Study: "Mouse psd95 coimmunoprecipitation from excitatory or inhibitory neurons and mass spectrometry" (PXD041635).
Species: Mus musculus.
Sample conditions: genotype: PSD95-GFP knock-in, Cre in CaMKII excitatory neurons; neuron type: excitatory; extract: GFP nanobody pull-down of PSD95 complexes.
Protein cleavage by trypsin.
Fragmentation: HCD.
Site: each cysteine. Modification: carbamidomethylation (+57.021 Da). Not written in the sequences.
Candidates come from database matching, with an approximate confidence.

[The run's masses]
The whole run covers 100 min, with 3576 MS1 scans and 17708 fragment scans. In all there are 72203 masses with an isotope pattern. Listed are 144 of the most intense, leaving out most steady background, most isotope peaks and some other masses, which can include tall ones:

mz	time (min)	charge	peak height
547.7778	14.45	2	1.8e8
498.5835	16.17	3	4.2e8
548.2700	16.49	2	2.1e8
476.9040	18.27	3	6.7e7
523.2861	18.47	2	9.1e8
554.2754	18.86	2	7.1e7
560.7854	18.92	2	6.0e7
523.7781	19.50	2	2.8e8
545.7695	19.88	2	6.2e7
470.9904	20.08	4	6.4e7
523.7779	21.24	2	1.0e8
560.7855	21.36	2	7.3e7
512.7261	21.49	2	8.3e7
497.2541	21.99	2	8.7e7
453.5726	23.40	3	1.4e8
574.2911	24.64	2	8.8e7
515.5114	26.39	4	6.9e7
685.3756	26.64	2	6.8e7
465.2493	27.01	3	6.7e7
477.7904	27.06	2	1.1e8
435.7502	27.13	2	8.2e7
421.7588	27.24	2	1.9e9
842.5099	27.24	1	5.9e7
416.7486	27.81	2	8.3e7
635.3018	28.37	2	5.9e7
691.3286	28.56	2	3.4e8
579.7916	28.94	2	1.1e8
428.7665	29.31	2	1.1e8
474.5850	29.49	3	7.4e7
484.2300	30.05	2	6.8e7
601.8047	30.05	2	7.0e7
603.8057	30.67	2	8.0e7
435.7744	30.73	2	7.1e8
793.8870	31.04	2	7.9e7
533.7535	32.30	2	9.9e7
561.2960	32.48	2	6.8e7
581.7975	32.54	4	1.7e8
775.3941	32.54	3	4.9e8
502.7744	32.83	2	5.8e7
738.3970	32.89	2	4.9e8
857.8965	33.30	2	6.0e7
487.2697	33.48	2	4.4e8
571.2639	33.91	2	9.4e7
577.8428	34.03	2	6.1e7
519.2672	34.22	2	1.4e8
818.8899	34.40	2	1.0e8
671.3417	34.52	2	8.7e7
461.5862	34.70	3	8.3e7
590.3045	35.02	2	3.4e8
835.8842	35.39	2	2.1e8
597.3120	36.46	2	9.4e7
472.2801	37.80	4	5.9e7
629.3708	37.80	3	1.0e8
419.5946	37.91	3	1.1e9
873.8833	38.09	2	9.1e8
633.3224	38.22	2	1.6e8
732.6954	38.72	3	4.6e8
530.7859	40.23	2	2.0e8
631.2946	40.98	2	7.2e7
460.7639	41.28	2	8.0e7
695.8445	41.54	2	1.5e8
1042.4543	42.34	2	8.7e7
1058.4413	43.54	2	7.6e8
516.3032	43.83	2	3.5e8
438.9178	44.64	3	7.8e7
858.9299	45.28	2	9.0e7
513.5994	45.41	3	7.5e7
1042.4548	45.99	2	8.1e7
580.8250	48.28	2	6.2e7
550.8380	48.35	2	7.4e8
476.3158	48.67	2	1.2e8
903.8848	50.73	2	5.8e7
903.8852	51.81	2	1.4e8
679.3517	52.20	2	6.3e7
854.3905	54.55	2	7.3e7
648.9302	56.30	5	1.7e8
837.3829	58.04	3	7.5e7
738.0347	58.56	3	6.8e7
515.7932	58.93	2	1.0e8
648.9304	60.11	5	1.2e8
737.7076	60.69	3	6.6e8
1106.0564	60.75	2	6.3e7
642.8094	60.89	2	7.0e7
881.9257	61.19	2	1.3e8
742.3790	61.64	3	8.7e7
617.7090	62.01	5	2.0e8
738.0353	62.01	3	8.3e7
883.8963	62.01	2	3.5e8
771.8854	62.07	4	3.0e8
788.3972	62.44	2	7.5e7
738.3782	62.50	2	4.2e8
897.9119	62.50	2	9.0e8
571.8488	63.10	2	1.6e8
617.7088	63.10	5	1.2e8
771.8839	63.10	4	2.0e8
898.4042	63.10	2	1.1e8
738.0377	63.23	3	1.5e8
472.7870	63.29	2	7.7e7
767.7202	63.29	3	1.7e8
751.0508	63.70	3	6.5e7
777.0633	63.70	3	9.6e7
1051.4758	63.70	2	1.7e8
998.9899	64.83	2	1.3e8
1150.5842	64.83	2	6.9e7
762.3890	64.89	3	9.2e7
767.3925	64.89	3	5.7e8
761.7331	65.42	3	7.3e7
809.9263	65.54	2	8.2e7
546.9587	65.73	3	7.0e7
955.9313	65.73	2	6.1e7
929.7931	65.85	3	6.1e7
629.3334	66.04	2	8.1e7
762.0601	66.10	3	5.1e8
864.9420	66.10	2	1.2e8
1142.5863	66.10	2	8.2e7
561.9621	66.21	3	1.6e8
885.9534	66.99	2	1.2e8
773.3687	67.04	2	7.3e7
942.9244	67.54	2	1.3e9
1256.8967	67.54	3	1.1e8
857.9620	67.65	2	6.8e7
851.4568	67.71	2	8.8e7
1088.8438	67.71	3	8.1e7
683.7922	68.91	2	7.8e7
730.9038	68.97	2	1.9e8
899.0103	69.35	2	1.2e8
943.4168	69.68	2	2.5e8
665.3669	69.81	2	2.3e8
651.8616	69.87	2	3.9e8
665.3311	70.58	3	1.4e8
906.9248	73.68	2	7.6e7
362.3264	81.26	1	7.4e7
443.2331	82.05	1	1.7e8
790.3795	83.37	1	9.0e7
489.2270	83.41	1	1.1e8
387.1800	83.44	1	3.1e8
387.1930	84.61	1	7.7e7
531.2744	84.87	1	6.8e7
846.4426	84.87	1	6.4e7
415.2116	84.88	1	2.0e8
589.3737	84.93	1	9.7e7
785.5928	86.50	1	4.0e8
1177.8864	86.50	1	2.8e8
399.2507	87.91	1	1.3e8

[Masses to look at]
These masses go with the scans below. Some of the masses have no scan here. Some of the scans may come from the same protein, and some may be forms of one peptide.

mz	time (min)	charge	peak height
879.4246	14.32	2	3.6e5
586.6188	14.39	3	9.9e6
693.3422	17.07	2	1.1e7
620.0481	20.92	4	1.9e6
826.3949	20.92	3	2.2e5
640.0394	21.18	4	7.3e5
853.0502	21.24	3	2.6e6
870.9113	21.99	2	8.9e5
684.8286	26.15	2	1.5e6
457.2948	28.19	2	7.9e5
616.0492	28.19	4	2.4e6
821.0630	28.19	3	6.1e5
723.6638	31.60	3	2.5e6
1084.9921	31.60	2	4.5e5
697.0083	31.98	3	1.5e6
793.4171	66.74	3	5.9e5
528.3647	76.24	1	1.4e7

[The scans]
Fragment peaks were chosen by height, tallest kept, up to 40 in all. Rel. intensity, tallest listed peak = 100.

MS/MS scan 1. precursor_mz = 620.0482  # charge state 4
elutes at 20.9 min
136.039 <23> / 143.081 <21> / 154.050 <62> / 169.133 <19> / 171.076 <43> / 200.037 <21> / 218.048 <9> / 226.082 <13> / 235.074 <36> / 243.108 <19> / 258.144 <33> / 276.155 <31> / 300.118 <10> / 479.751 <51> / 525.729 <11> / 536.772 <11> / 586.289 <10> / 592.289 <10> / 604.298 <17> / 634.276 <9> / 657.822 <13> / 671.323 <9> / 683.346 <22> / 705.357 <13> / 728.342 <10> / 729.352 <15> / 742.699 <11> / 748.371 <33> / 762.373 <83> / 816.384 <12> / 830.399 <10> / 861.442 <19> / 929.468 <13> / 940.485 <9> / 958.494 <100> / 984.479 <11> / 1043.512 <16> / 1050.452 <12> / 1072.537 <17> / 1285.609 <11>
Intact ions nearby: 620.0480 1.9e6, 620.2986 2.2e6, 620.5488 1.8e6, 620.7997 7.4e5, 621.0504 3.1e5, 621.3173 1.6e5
Candidates: {"SM[Oxidation]ESLRQDSLNQNPVSQRDEK": 0.90}
Fragment ions: {"958.49": "y8", "762.37": "y6", "479.75": "y8 2+", "171.08": "b2-CH4SO", "235.07": "b2", "258.14": "y2-H2O", "748.37": "y19 3+", "276.16": "y2", "683.35": "internal PVSQRD", "243.11": "internal NQ", "861.44": "y7", "1072.54": "y9", "705.36": "y18 3+", "657.82": "y11 2+", "1050.45": "b9", "536.77": "y9 2+", "525.73": "b9 2+", "300.12": "b3-CH4SO", "592.29": "y10-NH3 2+", "940.49": "y8-H2O"}

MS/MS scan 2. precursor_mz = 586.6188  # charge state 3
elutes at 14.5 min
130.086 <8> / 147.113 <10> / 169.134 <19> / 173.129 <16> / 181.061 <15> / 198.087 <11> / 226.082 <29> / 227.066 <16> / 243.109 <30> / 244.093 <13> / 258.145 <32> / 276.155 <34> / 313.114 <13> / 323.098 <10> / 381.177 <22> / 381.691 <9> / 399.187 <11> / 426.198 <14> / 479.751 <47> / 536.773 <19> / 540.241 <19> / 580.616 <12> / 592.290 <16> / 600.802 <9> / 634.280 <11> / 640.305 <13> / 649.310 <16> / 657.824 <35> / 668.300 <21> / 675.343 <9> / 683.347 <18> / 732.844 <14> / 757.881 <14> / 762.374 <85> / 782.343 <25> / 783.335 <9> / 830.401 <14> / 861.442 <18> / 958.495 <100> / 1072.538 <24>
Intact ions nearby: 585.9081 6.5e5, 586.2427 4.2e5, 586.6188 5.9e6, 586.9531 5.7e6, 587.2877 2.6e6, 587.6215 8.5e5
Against scan 1, this peptide measures about 719.33 Da lighter. The peaks in common include scan 1's y2, y6, y7, y8, y8 2+, y9, y9 2+ and y11 2+.
Candidates: {"QDSLNQNPVSQRDEK": 0.99}
Fragment ions: {"958.50": "y8", "762.37": "y6", "479.75": "y8 2+", "657.82": "y11 2+", "276.16": "y2", "258.15": "y2-H2O", "243.11": "internal NQ", "226.08": "b2-H2O", "782.34": "b7-H2O", "1072.54": "y9", "668.30": "b6-H2O", "536.77": "y9 2+", "540.24": "b5-H2O", "861.44": "y7", "683.35": "internal PVSQRD", "592.29": "y10-NH3 2+", "227.07": "b2-NH3", "649.31": "y11-NH3 2+", "426.20": "b4-H2O", "732.84": "b13-H2O 2+", "757.88": "y13 2+", "313.11": "b3-H2O", "244.09": "b2", "580.62": "p-H2O 3+", "147.11": "y1", "600.80": "y10 2+", "381.69": "y6 2+", "675.34": "y5", "130.09": "y1-NH3"}

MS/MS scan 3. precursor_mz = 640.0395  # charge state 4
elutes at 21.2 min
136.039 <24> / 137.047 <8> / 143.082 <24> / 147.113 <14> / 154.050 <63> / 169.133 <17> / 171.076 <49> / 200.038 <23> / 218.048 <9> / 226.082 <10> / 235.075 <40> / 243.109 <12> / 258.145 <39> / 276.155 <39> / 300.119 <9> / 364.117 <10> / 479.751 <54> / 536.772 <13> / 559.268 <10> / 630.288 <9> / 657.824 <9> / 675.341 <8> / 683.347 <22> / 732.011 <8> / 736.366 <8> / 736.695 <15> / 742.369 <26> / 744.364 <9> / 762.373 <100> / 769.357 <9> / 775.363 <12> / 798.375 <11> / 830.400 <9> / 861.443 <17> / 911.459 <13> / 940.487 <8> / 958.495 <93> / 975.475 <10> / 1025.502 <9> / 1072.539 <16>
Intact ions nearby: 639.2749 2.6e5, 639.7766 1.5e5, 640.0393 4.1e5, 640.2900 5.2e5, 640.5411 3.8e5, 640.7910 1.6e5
Compared with scan 1, the neutral mass is about 79.97 Da heavier. Recurring here: that scan's y2, y6, y7, y8, y8 2+, y9, y9 2+ and y11 2+. Moved by the same mass, divided by the ion's charge: scan 1's y18 3+ to 732.01.
Candidates: {"SM[Oxidation]ESLRQDS[Phospho]LNQNPVSQRDEK": 0.55, "SM[Oxidation]ES[Phospho]LRQDSLNQNPVSQRDEK": 0.40}
The doubt is over which residue is modified.
Fragment ions for the first candidate: {"762.37": "y6", "958.50": "y8", "479.75": "y8 2+", "171.08": "b2-CH4SO", "235.08": "b2", "276.16": "y2", "258.15": "y2-H2O", "683.35": "internal PVSQRD", "861.44": "y7", "1072.54": "y9", "147.11": "y1", "536.77": "y9 2+", "243.11": "internal NQ", "364.12": "b3", "657.82": "y11 2+", "630.29": "b11-H3PO4 2+", "744.36": "y6-H2O", "300.12": "b3-CH4SO", "675.34": "y5", "732.01": "y18 3+", "940.49": "y8-H2O"}

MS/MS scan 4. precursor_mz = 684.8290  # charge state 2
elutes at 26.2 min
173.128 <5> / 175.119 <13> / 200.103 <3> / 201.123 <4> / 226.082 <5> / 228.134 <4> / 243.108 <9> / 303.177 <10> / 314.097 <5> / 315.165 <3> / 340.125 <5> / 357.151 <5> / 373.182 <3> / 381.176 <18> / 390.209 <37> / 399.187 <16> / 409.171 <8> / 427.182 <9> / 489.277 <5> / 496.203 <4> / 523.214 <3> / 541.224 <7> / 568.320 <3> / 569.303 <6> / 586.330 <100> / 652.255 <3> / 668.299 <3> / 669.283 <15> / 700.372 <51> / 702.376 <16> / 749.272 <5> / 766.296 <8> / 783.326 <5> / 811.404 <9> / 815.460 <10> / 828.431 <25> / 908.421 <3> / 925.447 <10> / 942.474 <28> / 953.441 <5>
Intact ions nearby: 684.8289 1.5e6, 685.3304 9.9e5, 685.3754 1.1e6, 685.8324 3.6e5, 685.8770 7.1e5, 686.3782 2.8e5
Candidates: {"[Gln->pyro-Glu]-QDSLNQNPVSQR": 0.99}
Fragment ions: {"586.33": "y5", "700.37": "y6", "390.21": "y3", "942.47": "y8", "828.43": "y7", "399.19": "a4", "669.28": "b6", "175.12": "y1", "925.45": "y8-NH3", "303.18": "y2", "243.11": "internal NQ", "427.18": "b4", "811.40": "y7-NH3", "409.17": "b4-H2O", "766.30": "b7-NH3", "541.22": "b5", "569.30": "y5-NH3", "783.33": "b7", "489.28": "y4", "314.10": "b3", "357.15": "internal NQN", "173.13": "internal SL-CO", "228.13": "internal LN", "201.12": "internal SL", "523.21": "b5-H2O", "652.26": "b6-NH3", "373.18": "y3-NH3", "568.32": "y5-H2O", "315.17": "internal SLN"}

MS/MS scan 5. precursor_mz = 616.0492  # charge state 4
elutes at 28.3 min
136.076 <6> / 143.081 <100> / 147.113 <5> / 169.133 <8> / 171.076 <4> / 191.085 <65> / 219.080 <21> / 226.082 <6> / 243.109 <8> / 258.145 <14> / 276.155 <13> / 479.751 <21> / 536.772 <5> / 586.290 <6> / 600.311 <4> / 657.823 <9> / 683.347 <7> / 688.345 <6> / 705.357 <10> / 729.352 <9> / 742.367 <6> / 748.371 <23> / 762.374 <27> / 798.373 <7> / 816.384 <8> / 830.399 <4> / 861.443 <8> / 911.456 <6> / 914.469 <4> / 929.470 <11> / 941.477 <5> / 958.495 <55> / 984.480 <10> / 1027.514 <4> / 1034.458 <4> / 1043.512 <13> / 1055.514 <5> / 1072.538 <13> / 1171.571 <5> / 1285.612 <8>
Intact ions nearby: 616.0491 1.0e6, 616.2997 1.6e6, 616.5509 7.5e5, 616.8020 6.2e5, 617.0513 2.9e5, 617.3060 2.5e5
Relative to scan 1, the neutral mass is about 16.00 Da lighter. The peaks in common include that scan's y7, y8, y8 2+, y9, y9 2+, y11 2+, y18 3+ and y19 3+. Moved by the same mass: that scan's b2 to 219.08, b9 to 1034.46.
Candidates: {"SMESLRQDSLNQNPVSQRDEK": 0.99}
Fragment ions: {"191.09": "a2", "958.50": "y8", "762.37": "y6", "748.37": "y19 3+", "479.75": "y8 2+", "219.08": "b2", "258.15": "y2-H2O", "1072.54": "y9", "276.16": "y2", "705.36": "y18 3+", "729.35": "b19 3+", "657.82": "y11 2+", "243.11": "internal NQ", "861.44": "y7", "683.35": "internal PVSQRD", "147.11": "y1", "1055.51": "y9-NH3", "536.77": "y9 2+", "941.48": "y8-NH3", "1034.46": "b9"}

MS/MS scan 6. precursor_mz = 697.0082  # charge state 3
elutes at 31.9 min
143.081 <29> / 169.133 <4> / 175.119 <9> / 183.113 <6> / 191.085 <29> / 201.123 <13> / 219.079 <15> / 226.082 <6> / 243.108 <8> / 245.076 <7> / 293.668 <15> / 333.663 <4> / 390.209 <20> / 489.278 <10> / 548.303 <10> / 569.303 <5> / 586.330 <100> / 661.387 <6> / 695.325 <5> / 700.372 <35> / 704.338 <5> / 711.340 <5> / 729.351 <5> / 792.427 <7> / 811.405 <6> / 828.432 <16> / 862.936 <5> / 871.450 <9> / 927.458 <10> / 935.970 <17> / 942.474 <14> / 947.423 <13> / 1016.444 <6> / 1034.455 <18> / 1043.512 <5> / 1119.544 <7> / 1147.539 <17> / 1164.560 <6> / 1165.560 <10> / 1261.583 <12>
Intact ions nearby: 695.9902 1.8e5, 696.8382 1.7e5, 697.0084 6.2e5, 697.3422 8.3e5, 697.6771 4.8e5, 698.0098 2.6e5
Compared with scan 5, the neutral mass is about 372.16 Da lighter. The peaks in common include that scan's b2 and b9. Moved by the same mass, divided by the ion's charge: that scan's y6 to 390.21 (y3 here), y7 to 489.28 (y4 here), y8 to 586.33 (y5 here), y8 2+ to 293.67 (y5 2+ here), y9 to 700.37 (y6 here).
Candidates: {"SMESLRQDSLNQNPVSQR": 0.99}
Fragment ions: {"586.33": "y5", "700.37": "y6", "191.09": "a2", "390.21": "y3", "1034.46": "b9", "935.97": "y16 2+", "1147.54": "b10", "828.43": "y7", "293.67": "y5 2+", "219.08": "b2", "942.47": "y8", "947.42": "b8", "201.12": "internal SL", "1261.58": "b11", "927.46": "y16-NH3 2+", "489.28": "y4", "871.45": "y15 2+", "175.12": "y1", "243.11": "internal NQ", "1119.54": "a10", "811.41": "y7-NH3", "1016.44": "b9-H2O", "183.11": "internal SL-H2O", "862.94": "y15-NH3 2+", "695.33": "b12 2+", "569.30": "y5-NH3", "704.34": "b6"}

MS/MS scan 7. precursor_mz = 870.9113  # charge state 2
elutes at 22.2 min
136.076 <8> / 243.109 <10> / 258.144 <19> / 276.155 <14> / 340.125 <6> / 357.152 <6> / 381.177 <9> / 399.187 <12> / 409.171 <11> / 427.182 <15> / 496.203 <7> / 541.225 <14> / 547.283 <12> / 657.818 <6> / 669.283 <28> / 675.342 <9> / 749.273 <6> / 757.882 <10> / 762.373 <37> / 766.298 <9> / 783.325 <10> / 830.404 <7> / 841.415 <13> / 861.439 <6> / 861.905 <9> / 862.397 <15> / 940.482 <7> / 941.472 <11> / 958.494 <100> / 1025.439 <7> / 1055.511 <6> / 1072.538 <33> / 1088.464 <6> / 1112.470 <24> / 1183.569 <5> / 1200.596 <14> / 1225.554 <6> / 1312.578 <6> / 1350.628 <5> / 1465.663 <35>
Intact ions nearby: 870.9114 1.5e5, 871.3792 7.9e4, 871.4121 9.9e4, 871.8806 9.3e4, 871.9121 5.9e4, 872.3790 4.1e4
Against scan 2, this peptide measures about 17.03 Da lighter. Recurring here: that scan's y2, y5, y6, y7, y8, y9, y11 2+ and y13 2+.
Candidates: {"[Gln->pyro-Glu]-QDSLNQNPVSQRDEK": 0.99}
Fragment ions: {"958.49": "y8", "762.37": "y6", "1465.66": "b13", "1072.54": "y9", "669.28": "b6", "258.14": "y2-H2O", "427.18": "b4", "862.40": "p-NH3 2+", "541.23": "b5", "1200.60": "y10", "276.16": "y2", "399.19": "a4", "547.28": "y4", "409.17": "b4-H2O", "941.47": "y8-NH3", "243.11": "internal NQ", "757.88": "y13 2+", "783.33": "b7", "675.34": "y5", "766.30": "b7-NH3", "861.91": "p-H2O 2+", "940.48": "y8-H2O", "1055.51": "y9-NH3", "657.82": "y11 2+", "357.15": "internal NQN", "861.44": "y7", "1183.57": "y10-NH3", "1350.63": "b12"}

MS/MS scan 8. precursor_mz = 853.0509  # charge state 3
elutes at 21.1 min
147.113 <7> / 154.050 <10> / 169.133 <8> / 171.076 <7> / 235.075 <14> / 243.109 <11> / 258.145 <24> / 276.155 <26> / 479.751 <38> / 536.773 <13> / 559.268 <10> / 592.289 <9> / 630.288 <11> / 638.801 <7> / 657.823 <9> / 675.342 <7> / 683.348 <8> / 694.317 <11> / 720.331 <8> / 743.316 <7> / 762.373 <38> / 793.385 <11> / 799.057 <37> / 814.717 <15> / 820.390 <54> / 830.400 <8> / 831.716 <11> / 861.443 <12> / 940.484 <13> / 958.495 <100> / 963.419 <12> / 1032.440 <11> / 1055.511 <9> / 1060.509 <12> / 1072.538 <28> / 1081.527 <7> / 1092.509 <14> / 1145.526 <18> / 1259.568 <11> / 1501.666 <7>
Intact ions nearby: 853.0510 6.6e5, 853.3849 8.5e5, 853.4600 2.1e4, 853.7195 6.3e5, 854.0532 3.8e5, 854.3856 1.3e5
Against scan 1, the neutral mass is about 79.97 Da heavier. The peaks in common include that scan's y2, y6, y7, y8, y8 2+, y9, y9 2+ and y11 2+.
Candidates: {"SM[Oxidation]ESLRQDS[Phospho]LNQNPVSQRDEK": 0.95}
Fragment ions: {"958.50": "y8", "820.39": "p-H3PO4 3+", "479.75": "y8 2+", "762.37": "y6", "1072.54": "y9", "276.16": "y2", "258.15": "y2-H2O", "1145.53": "b10-H3PO4", "235.08": "b2", "1092.51": "b19-H3PO4 2+", "536.77": "y9 2+", "940.48": "y8-H2O", "861.44": "y7", "963.42": "b8", "831.72": "p-CH4SO 3+", "1259.57": "b11-H3PO4", "694.32": "b12-H3PO4 2+", "1032.44": "b9-H3PO4", "630.29": "b11-H3PO4 2+", "243.11": "internal NQ", "1055.51": "y9-NH3", "592.29": "y10-NH3 2+", "657.82": "y11 2+", "720.33": "b6", "683.35": "internal PVSQRD", "675.34": "y5", "147.11": "y1", "1501.67": "b13-H3PO4", "171.08": "b2-CH4SO"}

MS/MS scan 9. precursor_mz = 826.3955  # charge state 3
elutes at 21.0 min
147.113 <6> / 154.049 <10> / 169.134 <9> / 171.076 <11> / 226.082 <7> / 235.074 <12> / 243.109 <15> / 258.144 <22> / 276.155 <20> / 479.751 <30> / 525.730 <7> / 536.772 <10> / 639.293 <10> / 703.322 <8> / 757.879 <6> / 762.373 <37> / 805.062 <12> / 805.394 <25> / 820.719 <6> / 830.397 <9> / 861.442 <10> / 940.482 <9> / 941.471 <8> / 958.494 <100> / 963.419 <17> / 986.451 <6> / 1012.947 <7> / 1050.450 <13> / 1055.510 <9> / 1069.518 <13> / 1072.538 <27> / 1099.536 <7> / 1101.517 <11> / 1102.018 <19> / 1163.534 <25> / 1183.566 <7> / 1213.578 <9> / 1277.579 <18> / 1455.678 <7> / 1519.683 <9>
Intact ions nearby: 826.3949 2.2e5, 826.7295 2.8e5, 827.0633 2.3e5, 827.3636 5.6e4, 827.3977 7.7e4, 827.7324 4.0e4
The same neutral mass as scan 1, in a different charge state and at about the same time. Shared peaks include that scan's b9 2+, y2, y6, y7, y8, y8 2+, y9 and y9 2+.
Candidates: {"SM[Oxidation]ESLRQDSLNQNPVSQRDEK": 0.99}
Fragment ions: {"958.49": "y8", "762.37": "y6", "479.75": "y8 2+", "1072.54": "y9", "1163.53": "b10", "805.39": "p-CH4SO 3+ isotope", "258.14": "y2-H2O", "276.16": "y2", "1102.02": "b19 2+ isotope", "1277.58": "b11", "963.42": "b8", "243.11": "internal NQ", "1050.45": "b9", "235.07": "b2", "805.06": "p-CH4SO 3+", "171.08": "b2-CH4SO", "1101.52": "b19 2+", "639.29": "b11 2+", "861.44": "y7", "536.77": "y9 2+", "1213.58": "b11-CH4SO", "940.48": "y8-H2O", "1519.68": "b13", "1055.51": "y9-NH3", "703.32": "b12 2+", "941.47": "y8-NH3", "1183.57": "y10-NH3", "1455.68": "b13-CH4SO", "1099.54": "b10-CH4SO", "525.73": "b9 2+", "820.72": "p-NH3 3+", "986.45": "b9-CH4SO", "147.11": "y1", "757.88": "y13 2+"}

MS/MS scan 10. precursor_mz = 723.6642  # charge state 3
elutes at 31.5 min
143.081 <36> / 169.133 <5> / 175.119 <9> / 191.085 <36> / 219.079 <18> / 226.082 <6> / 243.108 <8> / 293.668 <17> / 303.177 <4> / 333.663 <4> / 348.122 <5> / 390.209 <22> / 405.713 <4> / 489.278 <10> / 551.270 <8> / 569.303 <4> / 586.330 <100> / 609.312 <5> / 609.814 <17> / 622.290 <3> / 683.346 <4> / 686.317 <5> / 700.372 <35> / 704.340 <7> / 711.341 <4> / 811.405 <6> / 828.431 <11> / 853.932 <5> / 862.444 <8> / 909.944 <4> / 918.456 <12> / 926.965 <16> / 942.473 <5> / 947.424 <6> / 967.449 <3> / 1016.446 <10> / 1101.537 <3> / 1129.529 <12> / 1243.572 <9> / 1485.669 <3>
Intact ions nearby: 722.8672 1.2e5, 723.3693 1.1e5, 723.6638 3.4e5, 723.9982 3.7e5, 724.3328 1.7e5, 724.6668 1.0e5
Compared with scan 6, this peptide measures about 79.97 Da heavier. The peaks in common include scan 6's y1, y3, y4, y5, y5 2+, y6, y7 and y8.
Candidates: {"SMESLRQDS[Phospho]LNQNPVSQR": 0.99}
Fragment ions: {"586.33": "y5", "191.09": "a2", "700.37": "y6", "390.21": "y3", "219.08": "b2", "293.67": "y5 2+", "926.97": "y16-H3PO4 2+", "1129.53": "b10-H3PO4", "828.43": "y7", "1016.45": "b9-H3PO4", "489.28": "y4", "175.12": "y1", "1243.57": "b11-H3PO4", "862.44": "y15-H3PO4 2+", "243.11": "internal NQ", "704.34": "b6", "811.41": "y7-NH3", "947.42": "b8", "348.12": "b3", "942.47": "y8", "303.18": "y2", "405.71": "y7-H2O 2+", "569.30": "y5-NH3", "683.35": "y6-NH3", "1485.67": "b13-H3PO4", "967.45": "y16-NH3 2+", "622.29": "b11-H3PO4 2+"}

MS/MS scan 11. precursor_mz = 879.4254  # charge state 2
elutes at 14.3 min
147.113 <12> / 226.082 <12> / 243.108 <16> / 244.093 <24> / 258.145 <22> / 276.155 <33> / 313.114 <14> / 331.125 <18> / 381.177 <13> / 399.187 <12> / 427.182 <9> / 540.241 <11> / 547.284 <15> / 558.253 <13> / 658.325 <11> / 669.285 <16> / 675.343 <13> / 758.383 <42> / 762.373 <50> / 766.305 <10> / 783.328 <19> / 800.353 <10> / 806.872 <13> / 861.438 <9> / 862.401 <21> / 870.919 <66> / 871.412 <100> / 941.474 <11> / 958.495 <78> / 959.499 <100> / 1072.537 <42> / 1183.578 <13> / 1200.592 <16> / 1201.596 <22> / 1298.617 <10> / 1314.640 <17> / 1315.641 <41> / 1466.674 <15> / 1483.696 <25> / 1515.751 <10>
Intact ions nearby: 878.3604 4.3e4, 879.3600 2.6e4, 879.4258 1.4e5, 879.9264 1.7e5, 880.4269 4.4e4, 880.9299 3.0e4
Same neutral mass as scan 2, in a different charge state and at about the same time. The peaks in common include scan 2's b2, y1, y2, y5, y6, y7, y8 and y9.
Candidates: {"QDSLNQNPVSQRDEK": 0.99}
Fragment ions: {"958.50": "y8", "870.92": "p-NH3 2+", "762.37": "y6", "1072.54": "y9", "276.16": "y2", "244.09": "b2", "258.15": "y2-H2O", "1201.60": "y10 isotope", "783.33": "b7-NH3", "331.13": "b3", "1314.64": "y11", "1200.59": "y10", "669.29": "b6-NH3", "243.11": "internal NQ", "547.28": "y4", "313.11": "b3-H2O", "1183.58": "y10-NH3", "675.34": "y5", "558.25": "b5", "226.08": "b2-H2O", "147.11": "y1", "941.47": "y8-NH3", "540.24": "b5-H2O", "800.35": "b7", "861.44": "y7", "427.18": "b4-NH3"}

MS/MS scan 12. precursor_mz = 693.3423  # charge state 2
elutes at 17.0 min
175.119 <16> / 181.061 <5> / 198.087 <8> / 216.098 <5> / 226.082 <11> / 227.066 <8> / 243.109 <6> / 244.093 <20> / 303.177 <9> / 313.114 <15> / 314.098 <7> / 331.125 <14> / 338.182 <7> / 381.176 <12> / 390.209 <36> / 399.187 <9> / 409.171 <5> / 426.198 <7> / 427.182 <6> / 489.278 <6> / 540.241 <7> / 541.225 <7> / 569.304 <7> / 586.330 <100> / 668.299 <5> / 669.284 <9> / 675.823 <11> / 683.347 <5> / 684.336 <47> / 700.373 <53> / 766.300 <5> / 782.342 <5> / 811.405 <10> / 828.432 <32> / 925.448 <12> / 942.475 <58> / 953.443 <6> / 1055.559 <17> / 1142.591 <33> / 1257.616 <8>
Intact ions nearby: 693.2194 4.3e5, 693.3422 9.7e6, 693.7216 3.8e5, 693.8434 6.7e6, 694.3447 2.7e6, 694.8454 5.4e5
Compared with scan 4, the neutral mass is about 17.03 Da heavier. Shared peaks include scan 4's y1, y2, y3, y4, y5, y6, y7 and y8. Shifted by that mass: that scan's b3 to 331.13.
Candidates: {"QDSLNQNPVSQR": 0.99}
Fragment ions: {"586.33": "y5", "942.48": "y8", "700.37": "y6", "684.34": "p-H2O 2+", "390.21": "y3", "1142.59": "y10", "828.43": "y7", "244.09": "b2", "1055.56": "y9", "175.12": "y1", "313.11": "b3-H2O", "331.13": "b3", "925.45": "y8-NH3", "226.08": "b2-H2O", "811.41": "y7-NH3", "303.18": "y2", "669.28": "b6-NH3", "1257.62": "y11", "227.07": "b2-NH3", "569.30": "y5-NH3", "541.23": "b5-NH3", "426.20": "b4-H2O", "314.10": "b3-NH3", "540.24": "b5-H2O", "243.11": "internal NQ", "427.18": "b4-NH3", "489.28": "y4", "216.10": "a2", "782.34": "b7-H2O", "683.35": "y6-NH3", "668.30": "b6-H2O"}

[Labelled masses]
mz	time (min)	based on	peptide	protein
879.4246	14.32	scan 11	QDSLNQNPVSQRDEK	Grin2a
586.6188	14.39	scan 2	QDSLNQNPVSQRDEK	Grin2a
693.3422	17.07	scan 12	QDSLNQNPVSQR	Grin2a
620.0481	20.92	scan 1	SM[Oxidation]ESLRQDSLNQNPVSQRDEK	Grin2a
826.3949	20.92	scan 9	SM[Oxidation]ESLRQDSLNQNPVSQRDEK	Grin2a
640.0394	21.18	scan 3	SM[Oxidation]ESLRQDS[Phospho]LNQNPVSQRDEK (site uncertain)	Grin2a
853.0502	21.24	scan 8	SM[Oxidation]ESLRQDS[Phospho]LNQNPVSQRDEK	Grin2a
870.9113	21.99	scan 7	[Gln->pyro-Glu]-QDSLNQNPVSQRDEK	Grin2a
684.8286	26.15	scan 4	[Gln->pyro-Glu]-QDSLNQNPVSQR	Grin2a
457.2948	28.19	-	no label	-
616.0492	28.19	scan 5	SMESLRQDSLNQNPVSQRDEK	Grin2a
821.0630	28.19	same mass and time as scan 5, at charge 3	SMESLRQDSLNQNPVSQRDEK	Grin2a
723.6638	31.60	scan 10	SMESLRQDS[Phospho]LNQNPVSQR	Grin2a
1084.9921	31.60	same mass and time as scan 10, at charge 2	SMESLRQDS[Phospho]LNQNPVSQR	Grin2a
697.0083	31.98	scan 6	SMESLRQDSLNQNPVSQR	Grin2a
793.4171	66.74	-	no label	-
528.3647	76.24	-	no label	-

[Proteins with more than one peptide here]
- Scans 1, 2, 3, 4, 5, 6, 7, 8, 9, 10, 11 and 12: 4 peptides of Glutamate receptor ionotropic, NMDA 2A (Grin2a, P35436). These scans cover residues 1017-1037 of its 1464 residues.